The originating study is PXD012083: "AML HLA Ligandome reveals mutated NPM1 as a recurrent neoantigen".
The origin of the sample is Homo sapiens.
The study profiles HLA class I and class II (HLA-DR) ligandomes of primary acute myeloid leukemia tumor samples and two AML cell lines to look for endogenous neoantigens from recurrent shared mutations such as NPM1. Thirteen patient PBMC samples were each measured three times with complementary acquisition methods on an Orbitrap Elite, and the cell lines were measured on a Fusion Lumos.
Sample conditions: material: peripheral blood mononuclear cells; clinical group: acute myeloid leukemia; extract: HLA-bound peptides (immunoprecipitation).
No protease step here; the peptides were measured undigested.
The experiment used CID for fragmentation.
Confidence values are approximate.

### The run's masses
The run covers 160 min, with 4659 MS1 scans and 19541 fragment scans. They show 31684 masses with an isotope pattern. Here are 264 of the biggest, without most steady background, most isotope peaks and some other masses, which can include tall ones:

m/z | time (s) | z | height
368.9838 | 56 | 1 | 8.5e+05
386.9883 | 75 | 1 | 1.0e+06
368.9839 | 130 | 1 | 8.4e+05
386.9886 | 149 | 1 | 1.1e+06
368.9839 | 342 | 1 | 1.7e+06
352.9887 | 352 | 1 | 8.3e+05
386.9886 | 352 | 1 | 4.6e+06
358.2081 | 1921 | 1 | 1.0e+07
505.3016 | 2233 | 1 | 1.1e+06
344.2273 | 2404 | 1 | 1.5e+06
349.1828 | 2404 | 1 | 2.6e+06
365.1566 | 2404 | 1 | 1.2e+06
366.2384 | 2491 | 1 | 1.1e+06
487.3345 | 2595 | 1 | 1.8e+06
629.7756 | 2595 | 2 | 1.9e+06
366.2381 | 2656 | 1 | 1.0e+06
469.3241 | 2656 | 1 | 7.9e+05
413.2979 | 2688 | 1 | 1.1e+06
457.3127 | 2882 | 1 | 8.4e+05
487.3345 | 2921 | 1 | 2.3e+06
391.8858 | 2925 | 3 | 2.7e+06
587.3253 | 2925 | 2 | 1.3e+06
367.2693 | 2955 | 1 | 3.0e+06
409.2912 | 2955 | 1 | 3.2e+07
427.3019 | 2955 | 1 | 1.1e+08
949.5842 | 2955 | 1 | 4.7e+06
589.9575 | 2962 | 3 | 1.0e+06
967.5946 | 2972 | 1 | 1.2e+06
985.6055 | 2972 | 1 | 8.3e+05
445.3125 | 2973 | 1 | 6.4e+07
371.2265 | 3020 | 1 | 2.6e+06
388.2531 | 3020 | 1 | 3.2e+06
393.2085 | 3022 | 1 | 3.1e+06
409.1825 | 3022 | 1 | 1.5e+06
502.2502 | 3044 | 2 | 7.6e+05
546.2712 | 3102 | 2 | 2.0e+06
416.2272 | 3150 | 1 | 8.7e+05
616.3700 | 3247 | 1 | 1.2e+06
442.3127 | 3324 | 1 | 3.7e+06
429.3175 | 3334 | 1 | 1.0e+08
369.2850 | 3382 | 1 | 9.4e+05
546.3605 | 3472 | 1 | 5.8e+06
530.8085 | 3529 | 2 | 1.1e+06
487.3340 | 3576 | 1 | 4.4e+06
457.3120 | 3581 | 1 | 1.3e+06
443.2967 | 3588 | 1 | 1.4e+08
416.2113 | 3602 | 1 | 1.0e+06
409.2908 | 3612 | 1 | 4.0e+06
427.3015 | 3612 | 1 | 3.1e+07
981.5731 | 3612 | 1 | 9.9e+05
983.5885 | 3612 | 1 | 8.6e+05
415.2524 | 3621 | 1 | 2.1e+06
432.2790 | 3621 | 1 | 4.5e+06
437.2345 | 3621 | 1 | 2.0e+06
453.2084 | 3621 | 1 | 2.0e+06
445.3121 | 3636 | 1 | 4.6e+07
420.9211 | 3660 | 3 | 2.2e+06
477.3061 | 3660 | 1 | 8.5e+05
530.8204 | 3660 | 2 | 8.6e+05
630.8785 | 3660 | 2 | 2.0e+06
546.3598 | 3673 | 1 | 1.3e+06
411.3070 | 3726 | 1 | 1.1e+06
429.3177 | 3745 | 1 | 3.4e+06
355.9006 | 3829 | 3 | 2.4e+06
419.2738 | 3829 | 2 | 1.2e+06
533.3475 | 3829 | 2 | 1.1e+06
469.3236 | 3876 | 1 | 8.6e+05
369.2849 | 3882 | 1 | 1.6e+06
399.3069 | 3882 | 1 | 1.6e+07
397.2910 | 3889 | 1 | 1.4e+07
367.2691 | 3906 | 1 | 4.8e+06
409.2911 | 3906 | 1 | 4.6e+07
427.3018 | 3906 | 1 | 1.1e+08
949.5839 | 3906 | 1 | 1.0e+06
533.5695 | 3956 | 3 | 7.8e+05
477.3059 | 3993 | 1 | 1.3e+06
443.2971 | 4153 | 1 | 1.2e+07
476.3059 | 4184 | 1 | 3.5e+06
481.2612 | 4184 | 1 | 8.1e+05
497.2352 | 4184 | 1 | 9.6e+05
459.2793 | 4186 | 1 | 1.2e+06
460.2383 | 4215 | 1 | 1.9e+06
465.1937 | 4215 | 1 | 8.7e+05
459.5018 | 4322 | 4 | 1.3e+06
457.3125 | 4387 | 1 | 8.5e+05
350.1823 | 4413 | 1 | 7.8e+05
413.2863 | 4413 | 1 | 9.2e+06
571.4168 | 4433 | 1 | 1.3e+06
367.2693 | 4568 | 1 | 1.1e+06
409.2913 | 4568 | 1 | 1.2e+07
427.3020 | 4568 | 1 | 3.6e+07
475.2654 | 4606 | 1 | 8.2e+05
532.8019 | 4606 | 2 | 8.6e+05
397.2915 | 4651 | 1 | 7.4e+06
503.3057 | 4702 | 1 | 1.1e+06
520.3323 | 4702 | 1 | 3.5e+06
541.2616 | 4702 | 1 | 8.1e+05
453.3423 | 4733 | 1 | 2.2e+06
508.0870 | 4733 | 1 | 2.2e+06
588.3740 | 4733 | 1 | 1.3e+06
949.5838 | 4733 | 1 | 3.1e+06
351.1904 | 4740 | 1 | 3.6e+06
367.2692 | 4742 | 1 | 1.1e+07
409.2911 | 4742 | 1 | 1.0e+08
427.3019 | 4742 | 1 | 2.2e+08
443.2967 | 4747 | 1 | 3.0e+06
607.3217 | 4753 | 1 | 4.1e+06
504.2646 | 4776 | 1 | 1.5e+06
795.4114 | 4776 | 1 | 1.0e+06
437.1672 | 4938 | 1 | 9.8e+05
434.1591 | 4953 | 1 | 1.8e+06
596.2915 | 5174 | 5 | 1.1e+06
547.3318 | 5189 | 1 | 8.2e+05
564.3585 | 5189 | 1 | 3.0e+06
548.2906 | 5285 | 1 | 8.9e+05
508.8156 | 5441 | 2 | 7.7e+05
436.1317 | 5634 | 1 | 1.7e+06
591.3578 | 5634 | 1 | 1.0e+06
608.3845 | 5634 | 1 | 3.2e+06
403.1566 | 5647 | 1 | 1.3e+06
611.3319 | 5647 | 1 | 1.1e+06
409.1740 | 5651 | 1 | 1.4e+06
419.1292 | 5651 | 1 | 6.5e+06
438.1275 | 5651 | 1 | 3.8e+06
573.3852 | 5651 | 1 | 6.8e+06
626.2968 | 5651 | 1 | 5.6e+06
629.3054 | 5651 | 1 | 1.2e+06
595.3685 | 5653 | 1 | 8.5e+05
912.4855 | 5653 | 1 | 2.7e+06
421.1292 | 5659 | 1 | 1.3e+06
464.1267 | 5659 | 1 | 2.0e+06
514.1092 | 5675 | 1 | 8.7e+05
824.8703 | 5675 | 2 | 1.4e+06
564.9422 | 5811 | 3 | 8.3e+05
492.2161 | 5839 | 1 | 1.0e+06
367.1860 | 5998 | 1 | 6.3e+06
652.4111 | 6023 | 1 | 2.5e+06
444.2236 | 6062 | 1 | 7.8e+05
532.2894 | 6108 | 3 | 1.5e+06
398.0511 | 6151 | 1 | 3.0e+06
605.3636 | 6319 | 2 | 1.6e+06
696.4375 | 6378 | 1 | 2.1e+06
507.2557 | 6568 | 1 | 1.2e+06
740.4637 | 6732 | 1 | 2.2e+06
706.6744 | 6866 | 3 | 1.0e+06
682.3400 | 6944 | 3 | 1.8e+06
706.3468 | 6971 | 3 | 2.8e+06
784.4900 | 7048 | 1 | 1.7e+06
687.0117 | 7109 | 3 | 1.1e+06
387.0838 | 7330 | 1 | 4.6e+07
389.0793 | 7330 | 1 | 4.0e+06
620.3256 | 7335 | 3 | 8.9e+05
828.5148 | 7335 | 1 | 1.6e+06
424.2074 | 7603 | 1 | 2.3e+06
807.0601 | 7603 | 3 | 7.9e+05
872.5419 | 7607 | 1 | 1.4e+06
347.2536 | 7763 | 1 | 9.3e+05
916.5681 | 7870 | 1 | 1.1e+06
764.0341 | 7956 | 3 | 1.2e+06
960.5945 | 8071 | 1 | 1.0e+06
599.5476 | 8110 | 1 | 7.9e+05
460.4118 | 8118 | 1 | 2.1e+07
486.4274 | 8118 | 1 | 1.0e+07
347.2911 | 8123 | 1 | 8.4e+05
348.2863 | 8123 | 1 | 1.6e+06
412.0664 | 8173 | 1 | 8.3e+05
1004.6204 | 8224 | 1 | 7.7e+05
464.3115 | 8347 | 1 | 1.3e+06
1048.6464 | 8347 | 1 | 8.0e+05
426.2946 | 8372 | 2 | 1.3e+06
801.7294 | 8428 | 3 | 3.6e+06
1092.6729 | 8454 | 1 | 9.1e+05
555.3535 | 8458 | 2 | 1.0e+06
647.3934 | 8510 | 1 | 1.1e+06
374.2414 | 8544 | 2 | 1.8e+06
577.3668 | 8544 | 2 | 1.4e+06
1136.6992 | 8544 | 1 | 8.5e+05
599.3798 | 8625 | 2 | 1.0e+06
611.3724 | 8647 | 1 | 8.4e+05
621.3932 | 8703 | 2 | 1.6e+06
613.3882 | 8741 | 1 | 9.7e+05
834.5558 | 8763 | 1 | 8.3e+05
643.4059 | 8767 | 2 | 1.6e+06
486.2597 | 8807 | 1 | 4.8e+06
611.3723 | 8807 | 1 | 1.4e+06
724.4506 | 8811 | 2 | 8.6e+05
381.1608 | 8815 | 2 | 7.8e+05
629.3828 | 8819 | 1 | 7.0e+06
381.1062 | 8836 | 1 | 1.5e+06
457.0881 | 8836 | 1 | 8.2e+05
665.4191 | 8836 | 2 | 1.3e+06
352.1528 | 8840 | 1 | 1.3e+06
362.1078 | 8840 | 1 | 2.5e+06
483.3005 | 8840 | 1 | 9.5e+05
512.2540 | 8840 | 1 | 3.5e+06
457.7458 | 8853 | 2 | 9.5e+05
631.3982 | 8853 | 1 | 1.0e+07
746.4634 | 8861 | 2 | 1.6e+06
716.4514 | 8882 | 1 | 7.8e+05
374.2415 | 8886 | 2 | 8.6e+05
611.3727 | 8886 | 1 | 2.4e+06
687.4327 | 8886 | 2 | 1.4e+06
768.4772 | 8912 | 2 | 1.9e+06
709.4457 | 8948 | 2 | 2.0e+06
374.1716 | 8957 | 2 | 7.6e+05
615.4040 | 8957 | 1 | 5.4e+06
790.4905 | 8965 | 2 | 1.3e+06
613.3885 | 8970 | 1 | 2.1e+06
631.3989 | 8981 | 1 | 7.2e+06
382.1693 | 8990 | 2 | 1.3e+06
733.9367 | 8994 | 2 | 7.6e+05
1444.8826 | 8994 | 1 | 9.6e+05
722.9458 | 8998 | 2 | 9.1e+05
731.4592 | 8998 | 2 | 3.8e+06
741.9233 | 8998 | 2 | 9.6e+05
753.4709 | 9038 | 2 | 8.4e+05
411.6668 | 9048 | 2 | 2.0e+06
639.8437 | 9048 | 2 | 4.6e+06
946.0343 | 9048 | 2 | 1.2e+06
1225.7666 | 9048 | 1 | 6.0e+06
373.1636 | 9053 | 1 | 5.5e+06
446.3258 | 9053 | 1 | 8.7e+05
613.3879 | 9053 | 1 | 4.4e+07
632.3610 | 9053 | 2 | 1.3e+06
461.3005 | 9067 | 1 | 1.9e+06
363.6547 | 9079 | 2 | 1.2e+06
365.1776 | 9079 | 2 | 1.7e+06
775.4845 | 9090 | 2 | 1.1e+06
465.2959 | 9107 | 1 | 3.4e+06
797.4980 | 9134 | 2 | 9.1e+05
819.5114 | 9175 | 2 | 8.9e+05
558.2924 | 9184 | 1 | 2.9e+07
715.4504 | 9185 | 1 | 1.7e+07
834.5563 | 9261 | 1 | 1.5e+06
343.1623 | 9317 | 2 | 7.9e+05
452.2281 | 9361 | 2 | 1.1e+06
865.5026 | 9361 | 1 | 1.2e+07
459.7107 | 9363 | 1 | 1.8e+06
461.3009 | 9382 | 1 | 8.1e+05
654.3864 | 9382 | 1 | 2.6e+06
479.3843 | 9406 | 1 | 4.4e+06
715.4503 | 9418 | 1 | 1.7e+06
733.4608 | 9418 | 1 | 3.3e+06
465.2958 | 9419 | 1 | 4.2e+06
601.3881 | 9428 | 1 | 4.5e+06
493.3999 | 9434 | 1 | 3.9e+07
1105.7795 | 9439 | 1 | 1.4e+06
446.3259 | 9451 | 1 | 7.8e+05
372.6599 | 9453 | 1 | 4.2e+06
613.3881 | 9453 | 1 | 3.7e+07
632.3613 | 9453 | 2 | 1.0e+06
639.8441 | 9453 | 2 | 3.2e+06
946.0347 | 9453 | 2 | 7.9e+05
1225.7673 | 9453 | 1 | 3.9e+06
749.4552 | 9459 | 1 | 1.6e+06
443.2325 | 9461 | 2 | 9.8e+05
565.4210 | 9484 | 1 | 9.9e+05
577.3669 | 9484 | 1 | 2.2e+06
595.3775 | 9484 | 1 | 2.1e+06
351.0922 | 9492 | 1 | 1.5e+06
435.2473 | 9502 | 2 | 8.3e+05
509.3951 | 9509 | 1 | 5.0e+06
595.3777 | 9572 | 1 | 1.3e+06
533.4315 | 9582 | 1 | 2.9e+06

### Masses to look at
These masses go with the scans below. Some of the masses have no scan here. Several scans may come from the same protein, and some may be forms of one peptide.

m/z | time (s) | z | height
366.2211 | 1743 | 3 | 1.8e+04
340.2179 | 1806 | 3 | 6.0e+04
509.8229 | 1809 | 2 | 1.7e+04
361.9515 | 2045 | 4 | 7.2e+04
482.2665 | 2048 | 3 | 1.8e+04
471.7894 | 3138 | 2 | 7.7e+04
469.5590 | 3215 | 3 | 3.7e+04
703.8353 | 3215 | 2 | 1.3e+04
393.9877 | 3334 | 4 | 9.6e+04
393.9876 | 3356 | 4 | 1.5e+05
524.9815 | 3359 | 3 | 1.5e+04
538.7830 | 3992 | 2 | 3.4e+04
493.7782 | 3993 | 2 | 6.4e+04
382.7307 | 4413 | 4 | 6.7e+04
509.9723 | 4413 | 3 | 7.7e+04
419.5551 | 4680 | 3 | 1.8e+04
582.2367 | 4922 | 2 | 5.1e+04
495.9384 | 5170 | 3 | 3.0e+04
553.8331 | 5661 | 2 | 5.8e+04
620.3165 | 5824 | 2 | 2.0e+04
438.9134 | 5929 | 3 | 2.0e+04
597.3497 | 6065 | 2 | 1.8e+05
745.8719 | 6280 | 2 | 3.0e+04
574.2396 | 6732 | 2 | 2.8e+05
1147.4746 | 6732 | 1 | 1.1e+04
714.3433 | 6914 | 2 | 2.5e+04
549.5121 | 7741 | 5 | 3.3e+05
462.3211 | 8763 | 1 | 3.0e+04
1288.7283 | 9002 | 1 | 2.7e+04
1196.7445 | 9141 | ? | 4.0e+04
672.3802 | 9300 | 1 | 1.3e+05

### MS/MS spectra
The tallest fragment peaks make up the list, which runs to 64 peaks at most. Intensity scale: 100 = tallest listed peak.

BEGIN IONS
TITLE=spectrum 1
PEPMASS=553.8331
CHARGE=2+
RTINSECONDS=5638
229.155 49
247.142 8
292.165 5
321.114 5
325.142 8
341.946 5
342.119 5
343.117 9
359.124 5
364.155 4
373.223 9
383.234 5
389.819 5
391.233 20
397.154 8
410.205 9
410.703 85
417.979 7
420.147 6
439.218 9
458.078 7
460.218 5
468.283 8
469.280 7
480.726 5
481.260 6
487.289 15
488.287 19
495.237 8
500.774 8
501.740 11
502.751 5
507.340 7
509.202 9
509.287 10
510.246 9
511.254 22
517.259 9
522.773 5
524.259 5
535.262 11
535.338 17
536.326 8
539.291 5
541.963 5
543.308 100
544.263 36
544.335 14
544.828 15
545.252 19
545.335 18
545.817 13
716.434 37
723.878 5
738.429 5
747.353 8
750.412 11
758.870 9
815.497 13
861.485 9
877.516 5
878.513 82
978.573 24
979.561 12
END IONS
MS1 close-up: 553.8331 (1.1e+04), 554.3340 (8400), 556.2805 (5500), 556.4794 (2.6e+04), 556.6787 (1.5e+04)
Ion assignments: 229.155 y2, 716.434 y6, 815.497 y7, 978.573 y8, 292.165 b2, 391.233 b3, 488.287 b4, 878.513 b7, 373.223 b3-H2O, 861.485 b7-NH3, 544.828 parent-H2O(2+)
Call: KYVPKYVPL
Est. probability: 99%
Source protein: Lamina-associated polypeptide 2, isoforms beta/gamma (TMPO, P42167)

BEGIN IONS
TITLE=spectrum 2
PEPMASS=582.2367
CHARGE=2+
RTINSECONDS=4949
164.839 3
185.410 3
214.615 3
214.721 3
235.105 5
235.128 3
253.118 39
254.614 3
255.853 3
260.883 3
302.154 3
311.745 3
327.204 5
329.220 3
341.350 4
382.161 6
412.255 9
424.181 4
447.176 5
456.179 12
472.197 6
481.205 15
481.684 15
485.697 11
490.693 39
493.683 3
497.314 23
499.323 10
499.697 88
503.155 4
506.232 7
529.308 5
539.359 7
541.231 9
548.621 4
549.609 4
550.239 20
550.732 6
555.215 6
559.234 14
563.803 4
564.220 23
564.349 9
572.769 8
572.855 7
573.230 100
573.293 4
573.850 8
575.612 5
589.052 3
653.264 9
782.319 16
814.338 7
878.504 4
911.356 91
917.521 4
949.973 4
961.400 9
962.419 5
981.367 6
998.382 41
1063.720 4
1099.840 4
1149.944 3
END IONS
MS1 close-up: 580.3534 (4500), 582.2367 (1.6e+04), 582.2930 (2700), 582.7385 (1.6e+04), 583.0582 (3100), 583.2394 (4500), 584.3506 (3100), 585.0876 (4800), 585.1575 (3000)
Ion assignments: 253.118 y2, 382.161 y3, 814.338 y6, 961.400 y7, 481.205 y7(2+), 506.232 b4, 653.264 b5, 782.319 b6, 911.356 b7, 456.179 b7(2+), 998.382 b8, 499.697 b8(2+), 235.105 y2-H2O, 472.197 y7-H2O(2+), 447.176 b7-H2O(2+), 981.367 b8-NH3, 490.693 b8-H2O(2+), 550.239 parent-CH4SO(2+), 573.230 parent-H2O(2+)
Call: SDFRM(+15.99)EESF
Est. probability: 99%
Source protein: Lamina-associated polypeptide 2, isoforms beta/gamma (TMPO, P42167)

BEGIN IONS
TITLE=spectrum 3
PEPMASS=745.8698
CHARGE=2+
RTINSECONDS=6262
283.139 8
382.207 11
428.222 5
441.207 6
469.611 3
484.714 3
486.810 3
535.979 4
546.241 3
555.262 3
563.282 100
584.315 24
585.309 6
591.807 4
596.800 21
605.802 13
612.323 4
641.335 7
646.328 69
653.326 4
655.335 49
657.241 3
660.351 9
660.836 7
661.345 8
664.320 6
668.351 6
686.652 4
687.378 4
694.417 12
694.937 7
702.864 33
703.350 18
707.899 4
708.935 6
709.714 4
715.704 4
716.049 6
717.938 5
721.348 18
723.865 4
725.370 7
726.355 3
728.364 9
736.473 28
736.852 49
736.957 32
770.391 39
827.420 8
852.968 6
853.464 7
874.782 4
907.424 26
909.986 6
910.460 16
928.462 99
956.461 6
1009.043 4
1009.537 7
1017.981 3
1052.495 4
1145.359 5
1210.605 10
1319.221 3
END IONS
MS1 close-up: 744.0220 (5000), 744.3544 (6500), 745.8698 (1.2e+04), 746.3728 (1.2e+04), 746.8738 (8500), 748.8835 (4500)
Ion assignments: 563.282 y5, 664.320 y6, 721.348 y7, 907.424 y8, 653.326 y13(2+), 428.222 b6, 584.315 b8, 770.391 b9, 827.420 b10, 928.462 b11, 1210.605 b14, 605.802 b14(2+), 655.335 b15(2+), 646.328 y6-H2O, 703.350 y7-H2O, 910.460 b11-H2O, 596.800 b14-H2O(2+), 283.139 int(PGQ), 382.207 int(PGQV)
Call: GGAGGKGVWGTPGQVY
Est. probability: 99%
Source protein: Programmed cell death protein 4 (PDCD4, Q53EL6)

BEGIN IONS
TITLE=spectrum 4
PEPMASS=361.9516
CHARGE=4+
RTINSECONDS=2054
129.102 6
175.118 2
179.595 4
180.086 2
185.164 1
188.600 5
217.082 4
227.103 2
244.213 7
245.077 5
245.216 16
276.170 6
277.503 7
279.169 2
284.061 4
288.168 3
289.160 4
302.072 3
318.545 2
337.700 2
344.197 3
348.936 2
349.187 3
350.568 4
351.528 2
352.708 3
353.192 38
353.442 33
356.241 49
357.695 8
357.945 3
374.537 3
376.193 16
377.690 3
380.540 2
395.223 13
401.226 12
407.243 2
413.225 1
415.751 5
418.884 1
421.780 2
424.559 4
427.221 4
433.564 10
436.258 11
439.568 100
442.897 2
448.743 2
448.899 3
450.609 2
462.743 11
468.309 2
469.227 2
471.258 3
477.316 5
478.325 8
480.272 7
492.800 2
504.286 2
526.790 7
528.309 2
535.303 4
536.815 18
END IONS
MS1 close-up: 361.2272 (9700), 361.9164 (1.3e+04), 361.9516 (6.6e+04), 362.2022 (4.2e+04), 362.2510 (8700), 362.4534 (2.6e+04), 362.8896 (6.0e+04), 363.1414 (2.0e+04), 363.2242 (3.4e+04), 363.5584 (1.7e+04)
Ion assignments: 175.118 y1, 289.160 y2, 376.193 y3, 188.600 y3(2+), 504.286 y4, 288.168 y5(2+), 337.700 y6(2+), 415.751 y7(2+), 277.503 y7(3+), 480.272 y8(2+), 536.815 y9(2+), 401.226 y10(3+), 439.568 y11(3+), 471.258 b8(2+), 535.303 b9(2+), 179.595 y3-H2O(2+), 180.086 y3-NH3(2+), 227.103 b2-NH3, 469.227 b4-NH3, 377.690 b6-NH3(2+), 427.221 b7-NH3(2+), 462.743 b8-NH3(2+), 526.790 b9-NH3(2+), 357.695 parent-NH3(4+), 217.082 int(DE-CO), 245.077 int(DE), 357.945 parent-NH3(4+) iso1
Call: KDELERVAKSNR
Est. probability: 99%
Source protein: Small ribosomal subunit protein uS7 (RPS5, P46782)

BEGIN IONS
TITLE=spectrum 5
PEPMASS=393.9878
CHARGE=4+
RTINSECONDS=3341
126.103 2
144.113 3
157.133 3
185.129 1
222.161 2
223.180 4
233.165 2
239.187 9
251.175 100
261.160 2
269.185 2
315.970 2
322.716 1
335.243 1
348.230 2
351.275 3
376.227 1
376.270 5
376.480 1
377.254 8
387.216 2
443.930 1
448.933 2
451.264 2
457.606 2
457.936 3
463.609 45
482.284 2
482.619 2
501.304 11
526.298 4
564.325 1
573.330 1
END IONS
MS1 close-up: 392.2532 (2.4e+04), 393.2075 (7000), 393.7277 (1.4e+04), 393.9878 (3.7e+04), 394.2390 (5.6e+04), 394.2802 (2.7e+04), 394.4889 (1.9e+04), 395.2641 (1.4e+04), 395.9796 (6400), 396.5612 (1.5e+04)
Ion assignments: 387.216 y7(2+), 451.264 y8(2+), 463.609 y12(3+), 501.304 y13(3+), 376.227 y13(4+), 185.129 b2, 443.930 b12(3+), 157.133 a2, 376.480 y13(4+) iso1
Call: ALFRALKTRGNTPK
Est. probability: 90%
Source protein: Nucleolar protein 56 (NOP56, O00567)

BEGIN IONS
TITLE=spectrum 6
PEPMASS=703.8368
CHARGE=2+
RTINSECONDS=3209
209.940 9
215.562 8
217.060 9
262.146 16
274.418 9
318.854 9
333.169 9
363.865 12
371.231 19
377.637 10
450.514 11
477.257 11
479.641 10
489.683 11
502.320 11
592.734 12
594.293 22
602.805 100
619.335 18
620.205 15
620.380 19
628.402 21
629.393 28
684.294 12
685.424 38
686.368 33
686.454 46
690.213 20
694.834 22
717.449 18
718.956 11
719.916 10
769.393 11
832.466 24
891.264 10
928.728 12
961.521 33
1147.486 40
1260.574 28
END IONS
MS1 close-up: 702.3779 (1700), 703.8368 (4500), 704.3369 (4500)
Ion assignments: 502.320 y4, 717.449 y6, 832.466 y7, 961.521 y8, 602.805 y10(2+), 690.213 b6, 1147.486 b10, 1260.574 b11, 371.231 y3-H2O, 594.293 y10-NH3(2+), 694.834 parent-H2O(2+)
Call: SDNEEDSKIELK
Est. probability: 99%
Source protein: Lamina-associated polypeptide 2, isoforms beta/gamma (TMPO, P42167)

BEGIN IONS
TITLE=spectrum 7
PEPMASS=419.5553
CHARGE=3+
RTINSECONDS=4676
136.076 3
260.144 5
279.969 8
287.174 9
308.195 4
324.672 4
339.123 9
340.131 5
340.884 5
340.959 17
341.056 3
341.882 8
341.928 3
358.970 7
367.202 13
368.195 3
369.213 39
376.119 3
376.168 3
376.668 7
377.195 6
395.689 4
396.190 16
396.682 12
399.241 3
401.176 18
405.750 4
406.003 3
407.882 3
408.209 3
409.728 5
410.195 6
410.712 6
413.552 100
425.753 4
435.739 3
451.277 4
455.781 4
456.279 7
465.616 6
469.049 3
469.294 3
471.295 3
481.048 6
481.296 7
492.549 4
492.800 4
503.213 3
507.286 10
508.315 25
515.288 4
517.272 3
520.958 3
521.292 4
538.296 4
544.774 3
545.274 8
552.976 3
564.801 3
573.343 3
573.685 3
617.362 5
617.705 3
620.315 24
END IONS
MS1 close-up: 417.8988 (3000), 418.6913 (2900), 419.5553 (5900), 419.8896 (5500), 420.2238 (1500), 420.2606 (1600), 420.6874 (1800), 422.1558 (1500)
Ion assignments: 369.213 y6(2+), 425.753 y7(2+), 507.286 y8(2+), 564.801 y9(2+), 409.728 b7(2+), 538.296 b9(2+), 503.213 b4-NH3, 413.552 parent-H2O(3+), 136.076 imm. Y
Call: QDYIAVKEKY
Est. probability: 95%
Source protein: Small ribosomal subunit protein uS7 (RPS5, P46782)

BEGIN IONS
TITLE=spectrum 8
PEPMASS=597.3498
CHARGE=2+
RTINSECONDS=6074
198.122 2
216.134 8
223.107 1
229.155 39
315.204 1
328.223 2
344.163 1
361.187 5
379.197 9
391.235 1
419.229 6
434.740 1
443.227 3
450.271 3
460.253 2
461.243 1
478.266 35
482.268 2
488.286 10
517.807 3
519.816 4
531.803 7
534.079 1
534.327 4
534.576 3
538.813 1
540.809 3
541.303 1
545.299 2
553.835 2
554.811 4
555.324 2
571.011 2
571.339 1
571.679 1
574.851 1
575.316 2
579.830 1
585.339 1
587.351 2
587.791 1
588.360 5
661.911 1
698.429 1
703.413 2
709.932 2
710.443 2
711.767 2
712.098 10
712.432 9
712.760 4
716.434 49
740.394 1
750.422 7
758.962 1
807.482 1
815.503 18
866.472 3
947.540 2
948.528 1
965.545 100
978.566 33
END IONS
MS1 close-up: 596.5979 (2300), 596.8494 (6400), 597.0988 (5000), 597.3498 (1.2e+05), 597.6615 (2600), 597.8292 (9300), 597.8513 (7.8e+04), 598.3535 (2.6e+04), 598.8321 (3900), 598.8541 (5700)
Compared with scan 1, the neutral mass is about 87.03 Da heavier. The peaks in common include scan 1's y2, y6, y7 and y8. Shifted by that mass: that scan's b2 to 379.197 (b3 here), b3 to 478.266 (b4 here), b4 to 575.316 (b5 here), b7 to 965.545 (b8 here).
Ion assignments: 229.155 y2, 328.223 y3, 716.434 y6, 815.503 y7, 978.566 y8, 553.835 y9(2+), 216.134 b2, 379.197 b3, 478.266 b4, 575.316 b5, 703.413 b6, 866.472 b7, 965.545 b8, 531.803 b9(2+), 198.122 b2-H2O, 361.187 b3-H2O, 460.253 b4-H2O, 461.243 b4-NH3, 947.540 b8-H2O, 450.271 a4, 391.235 int(KYV), 488.286 int(KYVP), 585.339 int(PKYVP)
Call: SKYVPKYVPL
Est. probability: 99%
Source protein: Lamina-associated polypeptide 2, isoforms beta/gamma (TMPO, P42167)

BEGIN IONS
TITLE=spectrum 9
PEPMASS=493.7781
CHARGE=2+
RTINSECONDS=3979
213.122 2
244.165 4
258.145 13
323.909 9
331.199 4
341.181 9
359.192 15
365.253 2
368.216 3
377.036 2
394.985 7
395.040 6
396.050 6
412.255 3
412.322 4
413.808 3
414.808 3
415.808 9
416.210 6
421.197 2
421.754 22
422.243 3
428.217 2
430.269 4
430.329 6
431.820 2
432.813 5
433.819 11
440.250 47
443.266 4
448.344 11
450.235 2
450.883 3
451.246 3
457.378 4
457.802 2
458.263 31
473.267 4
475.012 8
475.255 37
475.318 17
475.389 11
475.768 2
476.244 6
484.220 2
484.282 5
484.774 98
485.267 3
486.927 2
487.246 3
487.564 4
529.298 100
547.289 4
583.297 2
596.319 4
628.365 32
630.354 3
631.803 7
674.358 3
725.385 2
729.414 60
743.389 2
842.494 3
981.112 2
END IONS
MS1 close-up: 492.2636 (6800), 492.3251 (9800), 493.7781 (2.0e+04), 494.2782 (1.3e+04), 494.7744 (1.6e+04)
Ion assignments: 244.165 y2, 331.199 y3, 529.298 y5, 628.365 y6, 729.414 y7, 842.494 y8, 421.754 y8(2+), 258.145 b3, 359.192 b4, 458.263 b5, 743.389 b8, 341.181 b4-H2O, 440.250 b5-H2O, 725.385 b8-H2O, 484.774 parent-H2O(2+), 485.267 parent-NH3(2+)
Call: SGLTVPTSPK
Est. probability: 99%
Source protein: Programmed cell death protein 4 (PDCD4, Q53EL6)

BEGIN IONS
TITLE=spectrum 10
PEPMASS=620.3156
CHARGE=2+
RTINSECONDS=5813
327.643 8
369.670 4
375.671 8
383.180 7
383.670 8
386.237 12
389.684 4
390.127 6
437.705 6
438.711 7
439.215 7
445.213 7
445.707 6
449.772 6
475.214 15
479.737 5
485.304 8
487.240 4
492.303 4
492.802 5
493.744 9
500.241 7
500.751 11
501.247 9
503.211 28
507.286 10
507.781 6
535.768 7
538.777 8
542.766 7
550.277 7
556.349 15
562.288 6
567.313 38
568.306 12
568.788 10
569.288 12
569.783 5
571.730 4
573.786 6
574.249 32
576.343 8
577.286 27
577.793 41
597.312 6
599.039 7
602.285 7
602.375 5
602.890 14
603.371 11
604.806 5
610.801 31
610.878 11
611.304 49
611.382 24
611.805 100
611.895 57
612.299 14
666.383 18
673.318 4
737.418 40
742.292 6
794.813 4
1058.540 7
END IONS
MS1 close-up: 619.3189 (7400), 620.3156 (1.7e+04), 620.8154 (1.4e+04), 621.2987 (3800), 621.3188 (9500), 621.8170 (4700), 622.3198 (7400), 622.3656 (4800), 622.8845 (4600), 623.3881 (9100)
Ion assignments: 439.215 y3, 567.313 y4, 666.383 y5, 737.418 y6, 507.286 y8(2+), 390.127 b3, 503.211 b4, 574.249 b5, 673.318 b6, 1058.540 b9, 475.214 a4, 611.304 parent-H2O(2+), 611.805 parent-NH3(2+), 386.237 int(KEK), 485.304 int(VKEK)
Call: (-17.03)-QDYIAVKEKY
Est. probability: 99%
Source protein: Small ribosomal subunit protein uS7 (RPS5, P46782)

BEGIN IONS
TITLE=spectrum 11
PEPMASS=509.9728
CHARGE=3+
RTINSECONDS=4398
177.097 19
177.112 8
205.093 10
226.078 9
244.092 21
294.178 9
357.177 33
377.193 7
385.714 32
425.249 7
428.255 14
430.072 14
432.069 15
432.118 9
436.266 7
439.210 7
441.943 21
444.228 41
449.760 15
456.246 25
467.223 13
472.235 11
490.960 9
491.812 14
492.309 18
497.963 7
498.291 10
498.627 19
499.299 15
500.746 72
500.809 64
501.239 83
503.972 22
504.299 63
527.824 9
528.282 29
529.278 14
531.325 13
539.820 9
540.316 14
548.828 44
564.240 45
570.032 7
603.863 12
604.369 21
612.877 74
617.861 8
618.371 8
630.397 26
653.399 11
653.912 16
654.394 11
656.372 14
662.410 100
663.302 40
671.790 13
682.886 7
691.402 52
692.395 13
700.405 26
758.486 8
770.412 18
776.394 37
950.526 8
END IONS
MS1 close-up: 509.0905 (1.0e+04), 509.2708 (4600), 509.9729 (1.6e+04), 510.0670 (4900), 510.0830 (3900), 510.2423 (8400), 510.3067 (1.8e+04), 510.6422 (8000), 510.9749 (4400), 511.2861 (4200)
Ion assignments: 294.178 y2, 528.282 y4, 656.372 y5, 770.412 y6, 385.714 y6(2+), 449.760 y7(2+), 499.299 y8(2+), 548.828 y9(2+), 612.877 y10(2+), 662.410 y11(2+), 441.943 y11(3+), 531.325 b5, 630.397 b6, 758.486 b7, 617.861 b11(2+), 691.402 b12(2+), 377.193 y6-NH3(2+), 540.316 y9-NH3(2+), 604.369 y10-NH3(2+), 428.255 b8-NH3(2+), 491.812 b9-H2O(2+), 492.309 b9-NH3(2+), 527.824 b10-NH3(2+), 682.886 b12-NH3(2+), 503.972 parent-H2O(3+), 504.299 parent-NH3(3+)
Call: GFVKVVKNKAYFK
Est. probability: 99%
Source protein: Large ribosomal subunit protein uL18 (RPL5, P46777)

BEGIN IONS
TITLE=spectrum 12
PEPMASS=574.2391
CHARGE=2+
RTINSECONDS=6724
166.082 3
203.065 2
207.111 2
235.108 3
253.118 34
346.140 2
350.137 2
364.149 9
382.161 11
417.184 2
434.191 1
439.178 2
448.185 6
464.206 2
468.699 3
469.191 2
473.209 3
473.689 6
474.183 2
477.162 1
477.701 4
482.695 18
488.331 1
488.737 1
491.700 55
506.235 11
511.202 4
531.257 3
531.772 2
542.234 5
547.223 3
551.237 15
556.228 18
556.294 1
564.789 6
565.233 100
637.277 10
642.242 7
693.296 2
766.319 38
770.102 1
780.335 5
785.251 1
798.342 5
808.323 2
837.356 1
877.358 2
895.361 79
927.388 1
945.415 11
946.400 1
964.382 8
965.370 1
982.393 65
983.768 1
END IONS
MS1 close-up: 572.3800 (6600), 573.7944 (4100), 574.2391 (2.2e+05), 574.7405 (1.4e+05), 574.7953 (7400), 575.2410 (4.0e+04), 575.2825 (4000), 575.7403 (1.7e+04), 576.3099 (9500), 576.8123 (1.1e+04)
Relative to scan 2, the neutral mass is about 16.00 Da lighter. The peaks in common include that scan's b4, y2 and y3. Moved by the same mass, divided by the ion's charge: scan 2's b5 to 637.277, b6 to 766.319, b7 to 895.361, b7(2+) to 448.185, b8 to 982.393.
Ion assignments: 253.118 y2, 382.161 y3, 511.202 y4, 642.242 y5, 798.342 y6, 945.415 y7, 473.209 y7(2+), 203.065 b2, 350.137 b3, 506.235 b4, 637.277 b5, 766.319 b6, 895.361 b7, 448.185 b7(2+), 982.393 b8, 491.700 b8(2+), 235.108 y2-H2O, 364.149 y3-H2O, 780.335 y6-H2O, 464.206 y7-H2O(2+), 877.358 b7-H2O, 439.178 b7-H2O(2+), 964.382 b8-H2O, 965.370 b8-NH3, 482.695 b8-H2O(2+), 565.233 parent-H2O(2+), 477.162 int(MEES)
Call: SDFRMEESF
Est. probability: 99%
Source protein: Lamina-associated polypeptide 2, isoforms beta/gamma (TMPO, P42167)

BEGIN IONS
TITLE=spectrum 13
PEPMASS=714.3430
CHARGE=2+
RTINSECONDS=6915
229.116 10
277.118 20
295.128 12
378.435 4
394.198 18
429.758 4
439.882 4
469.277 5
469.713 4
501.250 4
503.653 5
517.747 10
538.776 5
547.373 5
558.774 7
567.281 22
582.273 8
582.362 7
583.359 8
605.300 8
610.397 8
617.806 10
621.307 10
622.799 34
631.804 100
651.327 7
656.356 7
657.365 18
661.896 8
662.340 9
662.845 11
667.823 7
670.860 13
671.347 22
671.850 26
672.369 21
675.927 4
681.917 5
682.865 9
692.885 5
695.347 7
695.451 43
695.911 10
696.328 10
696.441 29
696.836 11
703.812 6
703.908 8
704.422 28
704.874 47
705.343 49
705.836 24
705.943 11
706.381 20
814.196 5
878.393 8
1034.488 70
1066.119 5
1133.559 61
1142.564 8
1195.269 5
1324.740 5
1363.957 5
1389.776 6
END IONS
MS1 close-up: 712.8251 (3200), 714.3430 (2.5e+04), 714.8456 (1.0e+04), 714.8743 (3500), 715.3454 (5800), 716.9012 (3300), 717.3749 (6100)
Ion assignments: 295.128 y2, 394.198 y3, 651.327 y6, 1142.564 y10, 621.307 y11(2+), 605.300 b5, 878.393 b8, 1034.488 b10, 517.747 b10(2+), 1133.559 b11, 567.281 b11(2+), 631.804 b12(2+), 277.118 y2-H2O, 558.774 b11-NH3(2+), 622.799 b12-H2O(2+), 705.343 parent-H2O(2+), 705.836 parent-NH3(2+), 229.116 int(VE)
Call: ADVYRDGTGVVEF
Est. probability: 99%
Source protein: Serine/arginine-rich splicing factor 1 (SRSF1, Q07955)

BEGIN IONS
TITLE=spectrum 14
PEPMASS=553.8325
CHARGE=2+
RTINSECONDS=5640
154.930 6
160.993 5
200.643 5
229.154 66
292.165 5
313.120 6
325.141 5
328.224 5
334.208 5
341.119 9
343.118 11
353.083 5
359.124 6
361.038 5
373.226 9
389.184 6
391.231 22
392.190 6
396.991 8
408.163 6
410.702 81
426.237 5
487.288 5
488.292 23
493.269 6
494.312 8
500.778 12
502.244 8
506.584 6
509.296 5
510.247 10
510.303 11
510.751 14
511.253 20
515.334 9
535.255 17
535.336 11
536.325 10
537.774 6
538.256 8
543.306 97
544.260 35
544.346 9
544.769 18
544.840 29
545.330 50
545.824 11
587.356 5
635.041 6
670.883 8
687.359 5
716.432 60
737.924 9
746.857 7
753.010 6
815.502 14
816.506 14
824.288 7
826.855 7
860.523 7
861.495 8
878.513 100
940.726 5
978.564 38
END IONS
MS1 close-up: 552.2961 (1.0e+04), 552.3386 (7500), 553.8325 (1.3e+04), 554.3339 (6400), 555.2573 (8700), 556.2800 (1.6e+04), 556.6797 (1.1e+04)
Same precursor as scan 1 and at about the same time. The peaks in common include scan 1's b2, b3, b4, b7, y2, y6, y7 and y8.
Ion assignments: 229.154 y2, 328.224 y3, 716.432 y6, 815.502 y7, 978.564 y8, 292.165 b2, 391.231 b3, 488.292 b4, 878.513 b7, 373.226 b3-H2O, 816.506 y7 iso1
Call: KYVPKYVPL
Est. probability: 99%
Source protein: Lamina-associated polypeptide 2, isoforms beta/gamma (TMPO, P42167)

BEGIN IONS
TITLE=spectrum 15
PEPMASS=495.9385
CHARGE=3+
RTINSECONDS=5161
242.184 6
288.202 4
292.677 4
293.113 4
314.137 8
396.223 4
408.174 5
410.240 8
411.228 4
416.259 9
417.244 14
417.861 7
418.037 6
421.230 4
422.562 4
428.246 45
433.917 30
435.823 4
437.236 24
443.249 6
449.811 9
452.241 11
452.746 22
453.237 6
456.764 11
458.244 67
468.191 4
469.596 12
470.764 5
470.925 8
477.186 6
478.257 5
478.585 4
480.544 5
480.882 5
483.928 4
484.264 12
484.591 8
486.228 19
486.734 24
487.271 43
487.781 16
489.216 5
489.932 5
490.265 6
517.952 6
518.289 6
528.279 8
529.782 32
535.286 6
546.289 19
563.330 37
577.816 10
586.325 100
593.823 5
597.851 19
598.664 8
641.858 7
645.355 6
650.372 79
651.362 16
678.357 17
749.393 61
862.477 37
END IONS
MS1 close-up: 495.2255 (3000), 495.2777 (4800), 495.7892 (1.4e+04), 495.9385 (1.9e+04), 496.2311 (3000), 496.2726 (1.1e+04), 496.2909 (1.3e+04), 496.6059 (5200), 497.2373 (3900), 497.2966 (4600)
Ion assignments: 288.202 y2, 417.244 y3, 546.289 y4, 645.355 y5, 529.782 y8(2+), 586.325 y9(2+), 650.372 y10(2+), 433.917 y10(3+), 428.246 b4, 292.677 b5(2+), 421.230 b7(2+), 470.764 b8(2+), 535.286 b9(2+), 528.279 y4-H2O, 577.816 y9-NH3(2+), 641.858 y10-NH3(2+), 410.240 b4-H2O, 411.228 b4-NH3, 489.932 parent-H2O(3+), 490.265 parent-NH3(3+)
Call: GEKLREQVEERL
Est. probability: 99%
Source protein: Nucleolar protein 56 (NOP56, O00567)

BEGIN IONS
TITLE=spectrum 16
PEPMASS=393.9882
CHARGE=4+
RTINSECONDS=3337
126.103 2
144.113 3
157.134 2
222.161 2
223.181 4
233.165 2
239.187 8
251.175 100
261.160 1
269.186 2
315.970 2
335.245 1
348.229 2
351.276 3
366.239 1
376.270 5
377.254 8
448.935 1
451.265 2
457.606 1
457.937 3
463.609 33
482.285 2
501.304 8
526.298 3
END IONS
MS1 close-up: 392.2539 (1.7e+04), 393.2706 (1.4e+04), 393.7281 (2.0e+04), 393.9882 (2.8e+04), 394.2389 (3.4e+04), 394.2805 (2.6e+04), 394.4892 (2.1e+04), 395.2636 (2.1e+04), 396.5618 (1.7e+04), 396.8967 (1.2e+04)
The same precursor as scan 5 and at about the same time. Recurring here: that scan's y8(2+), y12(3+) and y13(3+).
Ion assignments: 451.265 y8(2+), 463.609 y12(3+), 501.304 y13(3+), 157.134 a2
Call: ALFRALKTRGNTPK
Est. probability: 60%
Source protein: Nucleolar protein 56 (NOP56, O00567), if the peptide is right

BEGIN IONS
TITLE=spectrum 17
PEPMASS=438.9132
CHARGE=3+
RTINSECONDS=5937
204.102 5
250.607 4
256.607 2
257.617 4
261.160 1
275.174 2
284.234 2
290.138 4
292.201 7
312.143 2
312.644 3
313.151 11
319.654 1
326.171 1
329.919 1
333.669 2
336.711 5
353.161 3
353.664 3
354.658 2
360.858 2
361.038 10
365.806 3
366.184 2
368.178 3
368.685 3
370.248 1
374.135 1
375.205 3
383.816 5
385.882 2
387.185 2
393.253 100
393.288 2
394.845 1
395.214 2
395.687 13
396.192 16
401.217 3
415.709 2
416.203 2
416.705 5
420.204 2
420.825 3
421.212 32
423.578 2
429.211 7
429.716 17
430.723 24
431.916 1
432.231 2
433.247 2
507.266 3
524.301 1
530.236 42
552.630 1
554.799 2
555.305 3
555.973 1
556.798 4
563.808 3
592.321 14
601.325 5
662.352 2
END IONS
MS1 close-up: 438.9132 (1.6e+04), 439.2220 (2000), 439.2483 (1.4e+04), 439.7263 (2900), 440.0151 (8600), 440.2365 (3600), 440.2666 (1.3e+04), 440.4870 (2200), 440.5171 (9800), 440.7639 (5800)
Ion assignments: 393.253 y7(2+), 524.301 y9(2+), 530.236 b4, 507.266 b8(2+), 563.808 b9(2+), 592.321 b10(2+), 554.799 b9-H2O(2+), 555.305 b9-H2O(2+) iso1
Call: (-17.03)-QRFDARQKIGL
Est. probability: 95%
Source protein: Polymerase delta-interacting protein 3 (POLDIP3, Q9BY77)

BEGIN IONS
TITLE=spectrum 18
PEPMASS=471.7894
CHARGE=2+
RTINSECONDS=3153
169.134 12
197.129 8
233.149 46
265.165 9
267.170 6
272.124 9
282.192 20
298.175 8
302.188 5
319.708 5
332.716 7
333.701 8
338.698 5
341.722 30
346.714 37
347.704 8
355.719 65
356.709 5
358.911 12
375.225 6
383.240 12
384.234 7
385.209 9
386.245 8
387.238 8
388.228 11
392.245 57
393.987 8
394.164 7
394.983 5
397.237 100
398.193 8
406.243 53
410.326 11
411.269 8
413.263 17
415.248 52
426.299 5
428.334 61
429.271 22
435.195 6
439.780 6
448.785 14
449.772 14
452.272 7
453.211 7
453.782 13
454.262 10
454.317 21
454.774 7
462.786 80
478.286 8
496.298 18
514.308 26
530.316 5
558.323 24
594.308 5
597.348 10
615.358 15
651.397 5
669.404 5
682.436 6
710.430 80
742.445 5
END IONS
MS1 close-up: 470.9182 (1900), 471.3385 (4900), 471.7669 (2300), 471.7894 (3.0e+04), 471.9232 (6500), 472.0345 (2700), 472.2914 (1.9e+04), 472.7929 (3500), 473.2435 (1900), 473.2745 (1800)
Ion assignments: 233.149 y2, 429.271 y4, 530.316 y5, 413.263 b4, 514.308 b5, 710.430 b7, 355.719 b7(2+), 406.243 b8(2+), 496.298 b5-H2O, 346.714 b7-H2O(2+), 397.237 b8-H2O(2+), 682.436 a7, 462.786 parent-H2O(2+), 169.134 int(PV-CO), 197.129 int(PV), 298.175 int(TPV)
Call: GRAKTPVTL
Est. probability: 90%
Source protein: Lamina-associated polypeptide 2, isoforms beta/gamma (TMPO, P42167)

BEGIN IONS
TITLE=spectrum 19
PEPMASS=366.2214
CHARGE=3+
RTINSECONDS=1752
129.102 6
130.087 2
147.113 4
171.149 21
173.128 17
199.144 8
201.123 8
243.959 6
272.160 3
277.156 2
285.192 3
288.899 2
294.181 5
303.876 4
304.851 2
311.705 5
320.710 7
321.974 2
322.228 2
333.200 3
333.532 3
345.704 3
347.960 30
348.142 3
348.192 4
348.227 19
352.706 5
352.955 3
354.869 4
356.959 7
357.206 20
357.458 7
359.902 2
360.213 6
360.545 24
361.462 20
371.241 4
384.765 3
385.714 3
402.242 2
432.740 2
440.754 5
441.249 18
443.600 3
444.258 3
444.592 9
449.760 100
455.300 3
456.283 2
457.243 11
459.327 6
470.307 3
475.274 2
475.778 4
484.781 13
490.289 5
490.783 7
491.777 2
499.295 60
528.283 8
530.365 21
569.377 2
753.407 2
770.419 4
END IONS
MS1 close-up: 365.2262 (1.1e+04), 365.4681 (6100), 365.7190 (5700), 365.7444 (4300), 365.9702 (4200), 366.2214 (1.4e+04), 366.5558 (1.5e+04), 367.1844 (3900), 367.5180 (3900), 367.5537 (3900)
Compared with scan 11, this peptide measures about 431.25 Da lighter. The peaks in common include that scan's y2, y4, y6, y6(2+), y7(2+) and y8(2+). Moved by the same mass, divided by the ion's charge: scan 11's b6 to 199.144 (b2 here), b11(2+) to 402.242 (b7(2+) here), b12(2+) to 475.778 (b8(2+) here).
Ion assignments: 147.113 y1, 294.181 y2, 457.243 y3, 528.283 y4, 770.419 y6, 385.714 y6(2+), 449.760 y7(2+), 499.295 y8(2+), 333.200 y8(3+), 199.144 b2, 569.377 b5, 285.192 b5(2+), 320.710 b6(2+), 402.242 b7(2+), 475.778 b8(2+), 129.102 y1-H2O, 130.087 y1-NH3, 277.156 y2-NH3, 441.249 y7-NH3(2+), 490.783 y8-NH3(2+), 311.705 b6-H2O(2+), 171.149 a2, 360.545 parent-NH3(3+), 371.241 int(KNK), 470.307 int(VKNK), 333.532 y8(3+) iso1
Call: VVKNKAYFK
Est. probability: 99%
Source protein: Large ribosomal subunit protein uL18 (RPL5, P46777)

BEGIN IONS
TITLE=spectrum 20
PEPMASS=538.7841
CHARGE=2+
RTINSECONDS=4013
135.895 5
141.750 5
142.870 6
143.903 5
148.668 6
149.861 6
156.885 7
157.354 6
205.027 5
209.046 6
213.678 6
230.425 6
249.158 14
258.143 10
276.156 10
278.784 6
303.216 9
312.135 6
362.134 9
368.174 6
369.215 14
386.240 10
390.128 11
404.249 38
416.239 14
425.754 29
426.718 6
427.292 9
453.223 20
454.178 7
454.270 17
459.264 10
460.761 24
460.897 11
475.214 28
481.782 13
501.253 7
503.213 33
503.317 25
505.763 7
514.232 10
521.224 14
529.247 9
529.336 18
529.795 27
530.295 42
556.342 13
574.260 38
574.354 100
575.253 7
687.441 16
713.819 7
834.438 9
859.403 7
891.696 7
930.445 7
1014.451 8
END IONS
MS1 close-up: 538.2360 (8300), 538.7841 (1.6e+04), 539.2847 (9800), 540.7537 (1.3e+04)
Compared with scan 10, this peptide measures about 163.06 Da lighter. Shared peaks include scan 10's b3 and b4. Moved by the same mass, divided by the ion's charge: that scan's y3 to 276.156 (y2 here), y4 to 404.249 (y3 here), y5 to 503.317 (y4 here), y6 to 574.354 (y5 here), y8(2+) to 425.754 (y7(2+) here).
Ion assignments: 276.156 y2, 404.249 y3, 503.317 y4, 574.354 y5, 687.441 y6, 425.754 y7(2+), 390.128 b3, 503.213 b4, 930.445 b8, 258.143 y2-H2O, 386.240 y3-H2O, 556.342 y5-H2O, 362.134 a3, 475.214 a4
Call: (-17.03)-QDYIAVKEK
Est. probability: 99%
Source protein: Small ribosomal subunit protein uS7 (RPS5, P46782)

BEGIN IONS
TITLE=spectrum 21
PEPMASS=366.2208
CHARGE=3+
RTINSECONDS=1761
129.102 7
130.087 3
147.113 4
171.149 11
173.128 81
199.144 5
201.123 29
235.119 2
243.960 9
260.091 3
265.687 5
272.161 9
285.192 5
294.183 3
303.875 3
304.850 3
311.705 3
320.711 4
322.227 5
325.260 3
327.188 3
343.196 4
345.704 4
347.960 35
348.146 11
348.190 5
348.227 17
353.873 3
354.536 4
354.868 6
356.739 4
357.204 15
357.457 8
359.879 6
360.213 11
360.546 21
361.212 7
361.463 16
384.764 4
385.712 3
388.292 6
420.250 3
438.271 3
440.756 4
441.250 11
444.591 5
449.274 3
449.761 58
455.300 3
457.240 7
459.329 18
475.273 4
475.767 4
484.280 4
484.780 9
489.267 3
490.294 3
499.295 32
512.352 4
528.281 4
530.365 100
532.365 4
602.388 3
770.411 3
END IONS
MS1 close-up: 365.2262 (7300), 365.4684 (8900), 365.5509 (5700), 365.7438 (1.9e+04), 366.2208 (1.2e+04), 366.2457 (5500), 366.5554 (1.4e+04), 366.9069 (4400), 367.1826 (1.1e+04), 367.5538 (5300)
Same precursor as scan 19 and at about the same time. The peaks in common include scan 19's y1, y2, y3, y4, y6, y6(2+), y7(2+) and y8(2+).
Ion assignments: 147.113 y1, 294.183 y2, 457.240 y3, 528.281 y4, 770.411 y6, 385.712 y6(2+), 449.761 y7(2+), 499.295 y8(2+), 199.144 b2, 285.192 b5(2+), 320.711 b6(2+), 129.102 y1-H2O, 130.087 y1-NH3, 441.250 y7-NH3(2+), 311.705 b6-H2O(2+), 171.149 a2, 360.546 parent-NH3(3+)
Call: VVKNKAYFK
Est. probability: 99%
Source protein: Large ribosomal subunit protein uL18 (RPL5, P46777)

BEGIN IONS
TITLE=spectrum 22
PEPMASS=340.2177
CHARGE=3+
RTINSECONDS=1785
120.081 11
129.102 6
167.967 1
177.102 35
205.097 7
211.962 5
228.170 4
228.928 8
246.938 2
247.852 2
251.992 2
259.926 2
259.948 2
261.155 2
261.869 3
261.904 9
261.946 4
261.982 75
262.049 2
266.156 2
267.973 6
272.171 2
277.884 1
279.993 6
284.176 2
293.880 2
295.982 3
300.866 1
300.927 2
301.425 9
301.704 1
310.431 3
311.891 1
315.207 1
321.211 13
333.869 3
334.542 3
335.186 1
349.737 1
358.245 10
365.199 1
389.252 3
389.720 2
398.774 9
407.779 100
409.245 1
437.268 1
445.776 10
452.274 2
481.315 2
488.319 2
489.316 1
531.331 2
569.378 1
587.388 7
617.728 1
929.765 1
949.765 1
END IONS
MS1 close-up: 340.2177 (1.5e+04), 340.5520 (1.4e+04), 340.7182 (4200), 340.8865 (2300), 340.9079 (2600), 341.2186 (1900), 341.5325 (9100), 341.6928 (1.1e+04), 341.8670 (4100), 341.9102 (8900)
Relative to scan 11, this peptide measures about 509.27 Da lighter. The peaks in common include scan 11's b5. Moved by the same mass, divided by the ion's charge: that scan's y10(2+) to 358.245 (y6(2+) here), y11(2+) to 407.779 (y7(2+) here).
Ion assignments: 261.155 y2, 389.252 y3, 488.319 y4, 587.388 y5, 358.245 y6(2+), 407.779 y7(2+), 481.315 y8(2+), 321.211 y8(3+), 205.097 b2, 531.331 b5, 129.102 y1-H2O, 177.102 a2, 334.542 parent-NH3(3+), 228.170 int(VK), 120.081 imm. F
Call: GFVKVVKNK
Est. probability: 99%
Source protein: Large ribosomal subunit protein uL18 (RPL5, P46777)

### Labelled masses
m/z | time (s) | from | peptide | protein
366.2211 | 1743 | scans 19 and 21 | VVKNKAYFK | RPL5
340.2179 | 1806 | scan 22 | GFVKVVKNK | RPL5
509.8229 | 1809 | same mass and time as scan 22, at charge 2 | GFVKVVKNK | RPL5
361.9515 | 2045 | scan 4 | KDELERVAKSNR | RPS5
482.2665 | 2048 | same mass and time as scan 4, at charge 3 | KDELERVAKSNR | RPS5
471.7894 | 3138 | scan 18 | GRAKTPVTL | TMPO
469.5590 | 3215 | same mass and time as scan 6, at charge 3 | SDNEEDSKIELK | TMPO
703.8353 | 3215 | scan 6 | SDNEEDSKIELK | TMPO
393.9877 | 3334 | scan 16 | ALFRALKTRGNTPK (uncertain) | NOP56, if the peptide is right
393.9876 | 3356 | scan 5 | ALFRALKTRGNTPK | NOP56
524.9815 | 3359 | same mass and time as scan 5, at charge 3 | ALFRALKTRGNTPK | NOP56
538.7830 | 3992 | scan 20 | (-17.03)-QDYIAVKEK | RPS5
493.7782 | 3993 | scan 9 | SGLTVPTSPK | PDCD4
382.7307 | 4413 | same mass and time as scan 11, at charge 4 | GFVKVVKNKAYFK | RPL5
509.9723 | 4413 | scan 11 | GFVKVVKNKAYFK | RPL5
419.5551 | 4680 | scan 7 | QDYIAVKEKY | RPS5
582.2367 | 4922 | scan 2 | SDFRM(+15.99)EESF | TMPO
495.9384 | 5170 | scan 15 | GEKLREQVEERL | NOP56
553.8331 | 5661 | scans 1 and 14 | KYVPKYVPL | TMPO
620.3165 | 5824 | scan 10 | (-17.03)-QDYIAVKEKY | RPS5
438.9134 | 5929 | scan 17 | (-17.03)-QRFDARQKIGL | POLDIP3
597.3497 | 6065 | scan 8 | SKYVPKYVPL | TMPO
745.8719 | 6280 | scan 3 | GGAGGKGVWGTPGQVY | PDCD4
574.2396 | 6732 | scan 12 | SDFRMEESF | TMPO
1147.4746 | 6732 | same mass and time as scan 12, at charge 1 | SDFRMEESF | TMPO
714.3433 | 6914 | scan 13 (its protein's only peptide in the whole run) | ADVYRDGTGVVEF | SRSF1 (rests on one peptide)
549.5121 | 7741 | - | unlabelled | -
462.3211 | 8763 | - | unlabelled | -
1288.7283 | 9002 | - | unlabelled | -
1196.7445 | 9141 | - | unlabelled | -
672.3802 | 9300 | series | probably an ethoxylated polymer, in a series 44.026 Da apart in neutral mass | -

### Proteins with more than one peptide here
- Scans 1, 2, 6, 8, 12, 14 and 18: 5 peptides of Lamina-associated polypeptide 2, isoforms beta/gamma (TMPO, P42167). These scans cover residues 184-195, 204-212, 378-386 and 388-397 of its 454 residues.
- Scans 3 and 9: 2 peptides of Programmed cell death protein 4 (PDCD4, Q53EL6). These scans cover residues 87-96 and 116-131 of its 469 residues.
- Scans 4, 7, 10 and 20: 3 peptides of Small ribosomal subunit protein uS7 (RPS5, P46782). These scans cover residues 36-45 and 193-204 of its 204 residues.
- Scans 5 and 15: 2 peptides of Nucleolar protein 56 (NOP56, O00567). These scans cover residues 334-347 and 394-405 of its 594 residues. Scan 16 may belong here too.
- Scans 11, 19, 21 and 22: 3 peptides of Large ribosomal subunit protein uL18 (RPL5, P46777). These scans cover residues 2-14 of its 297 residues.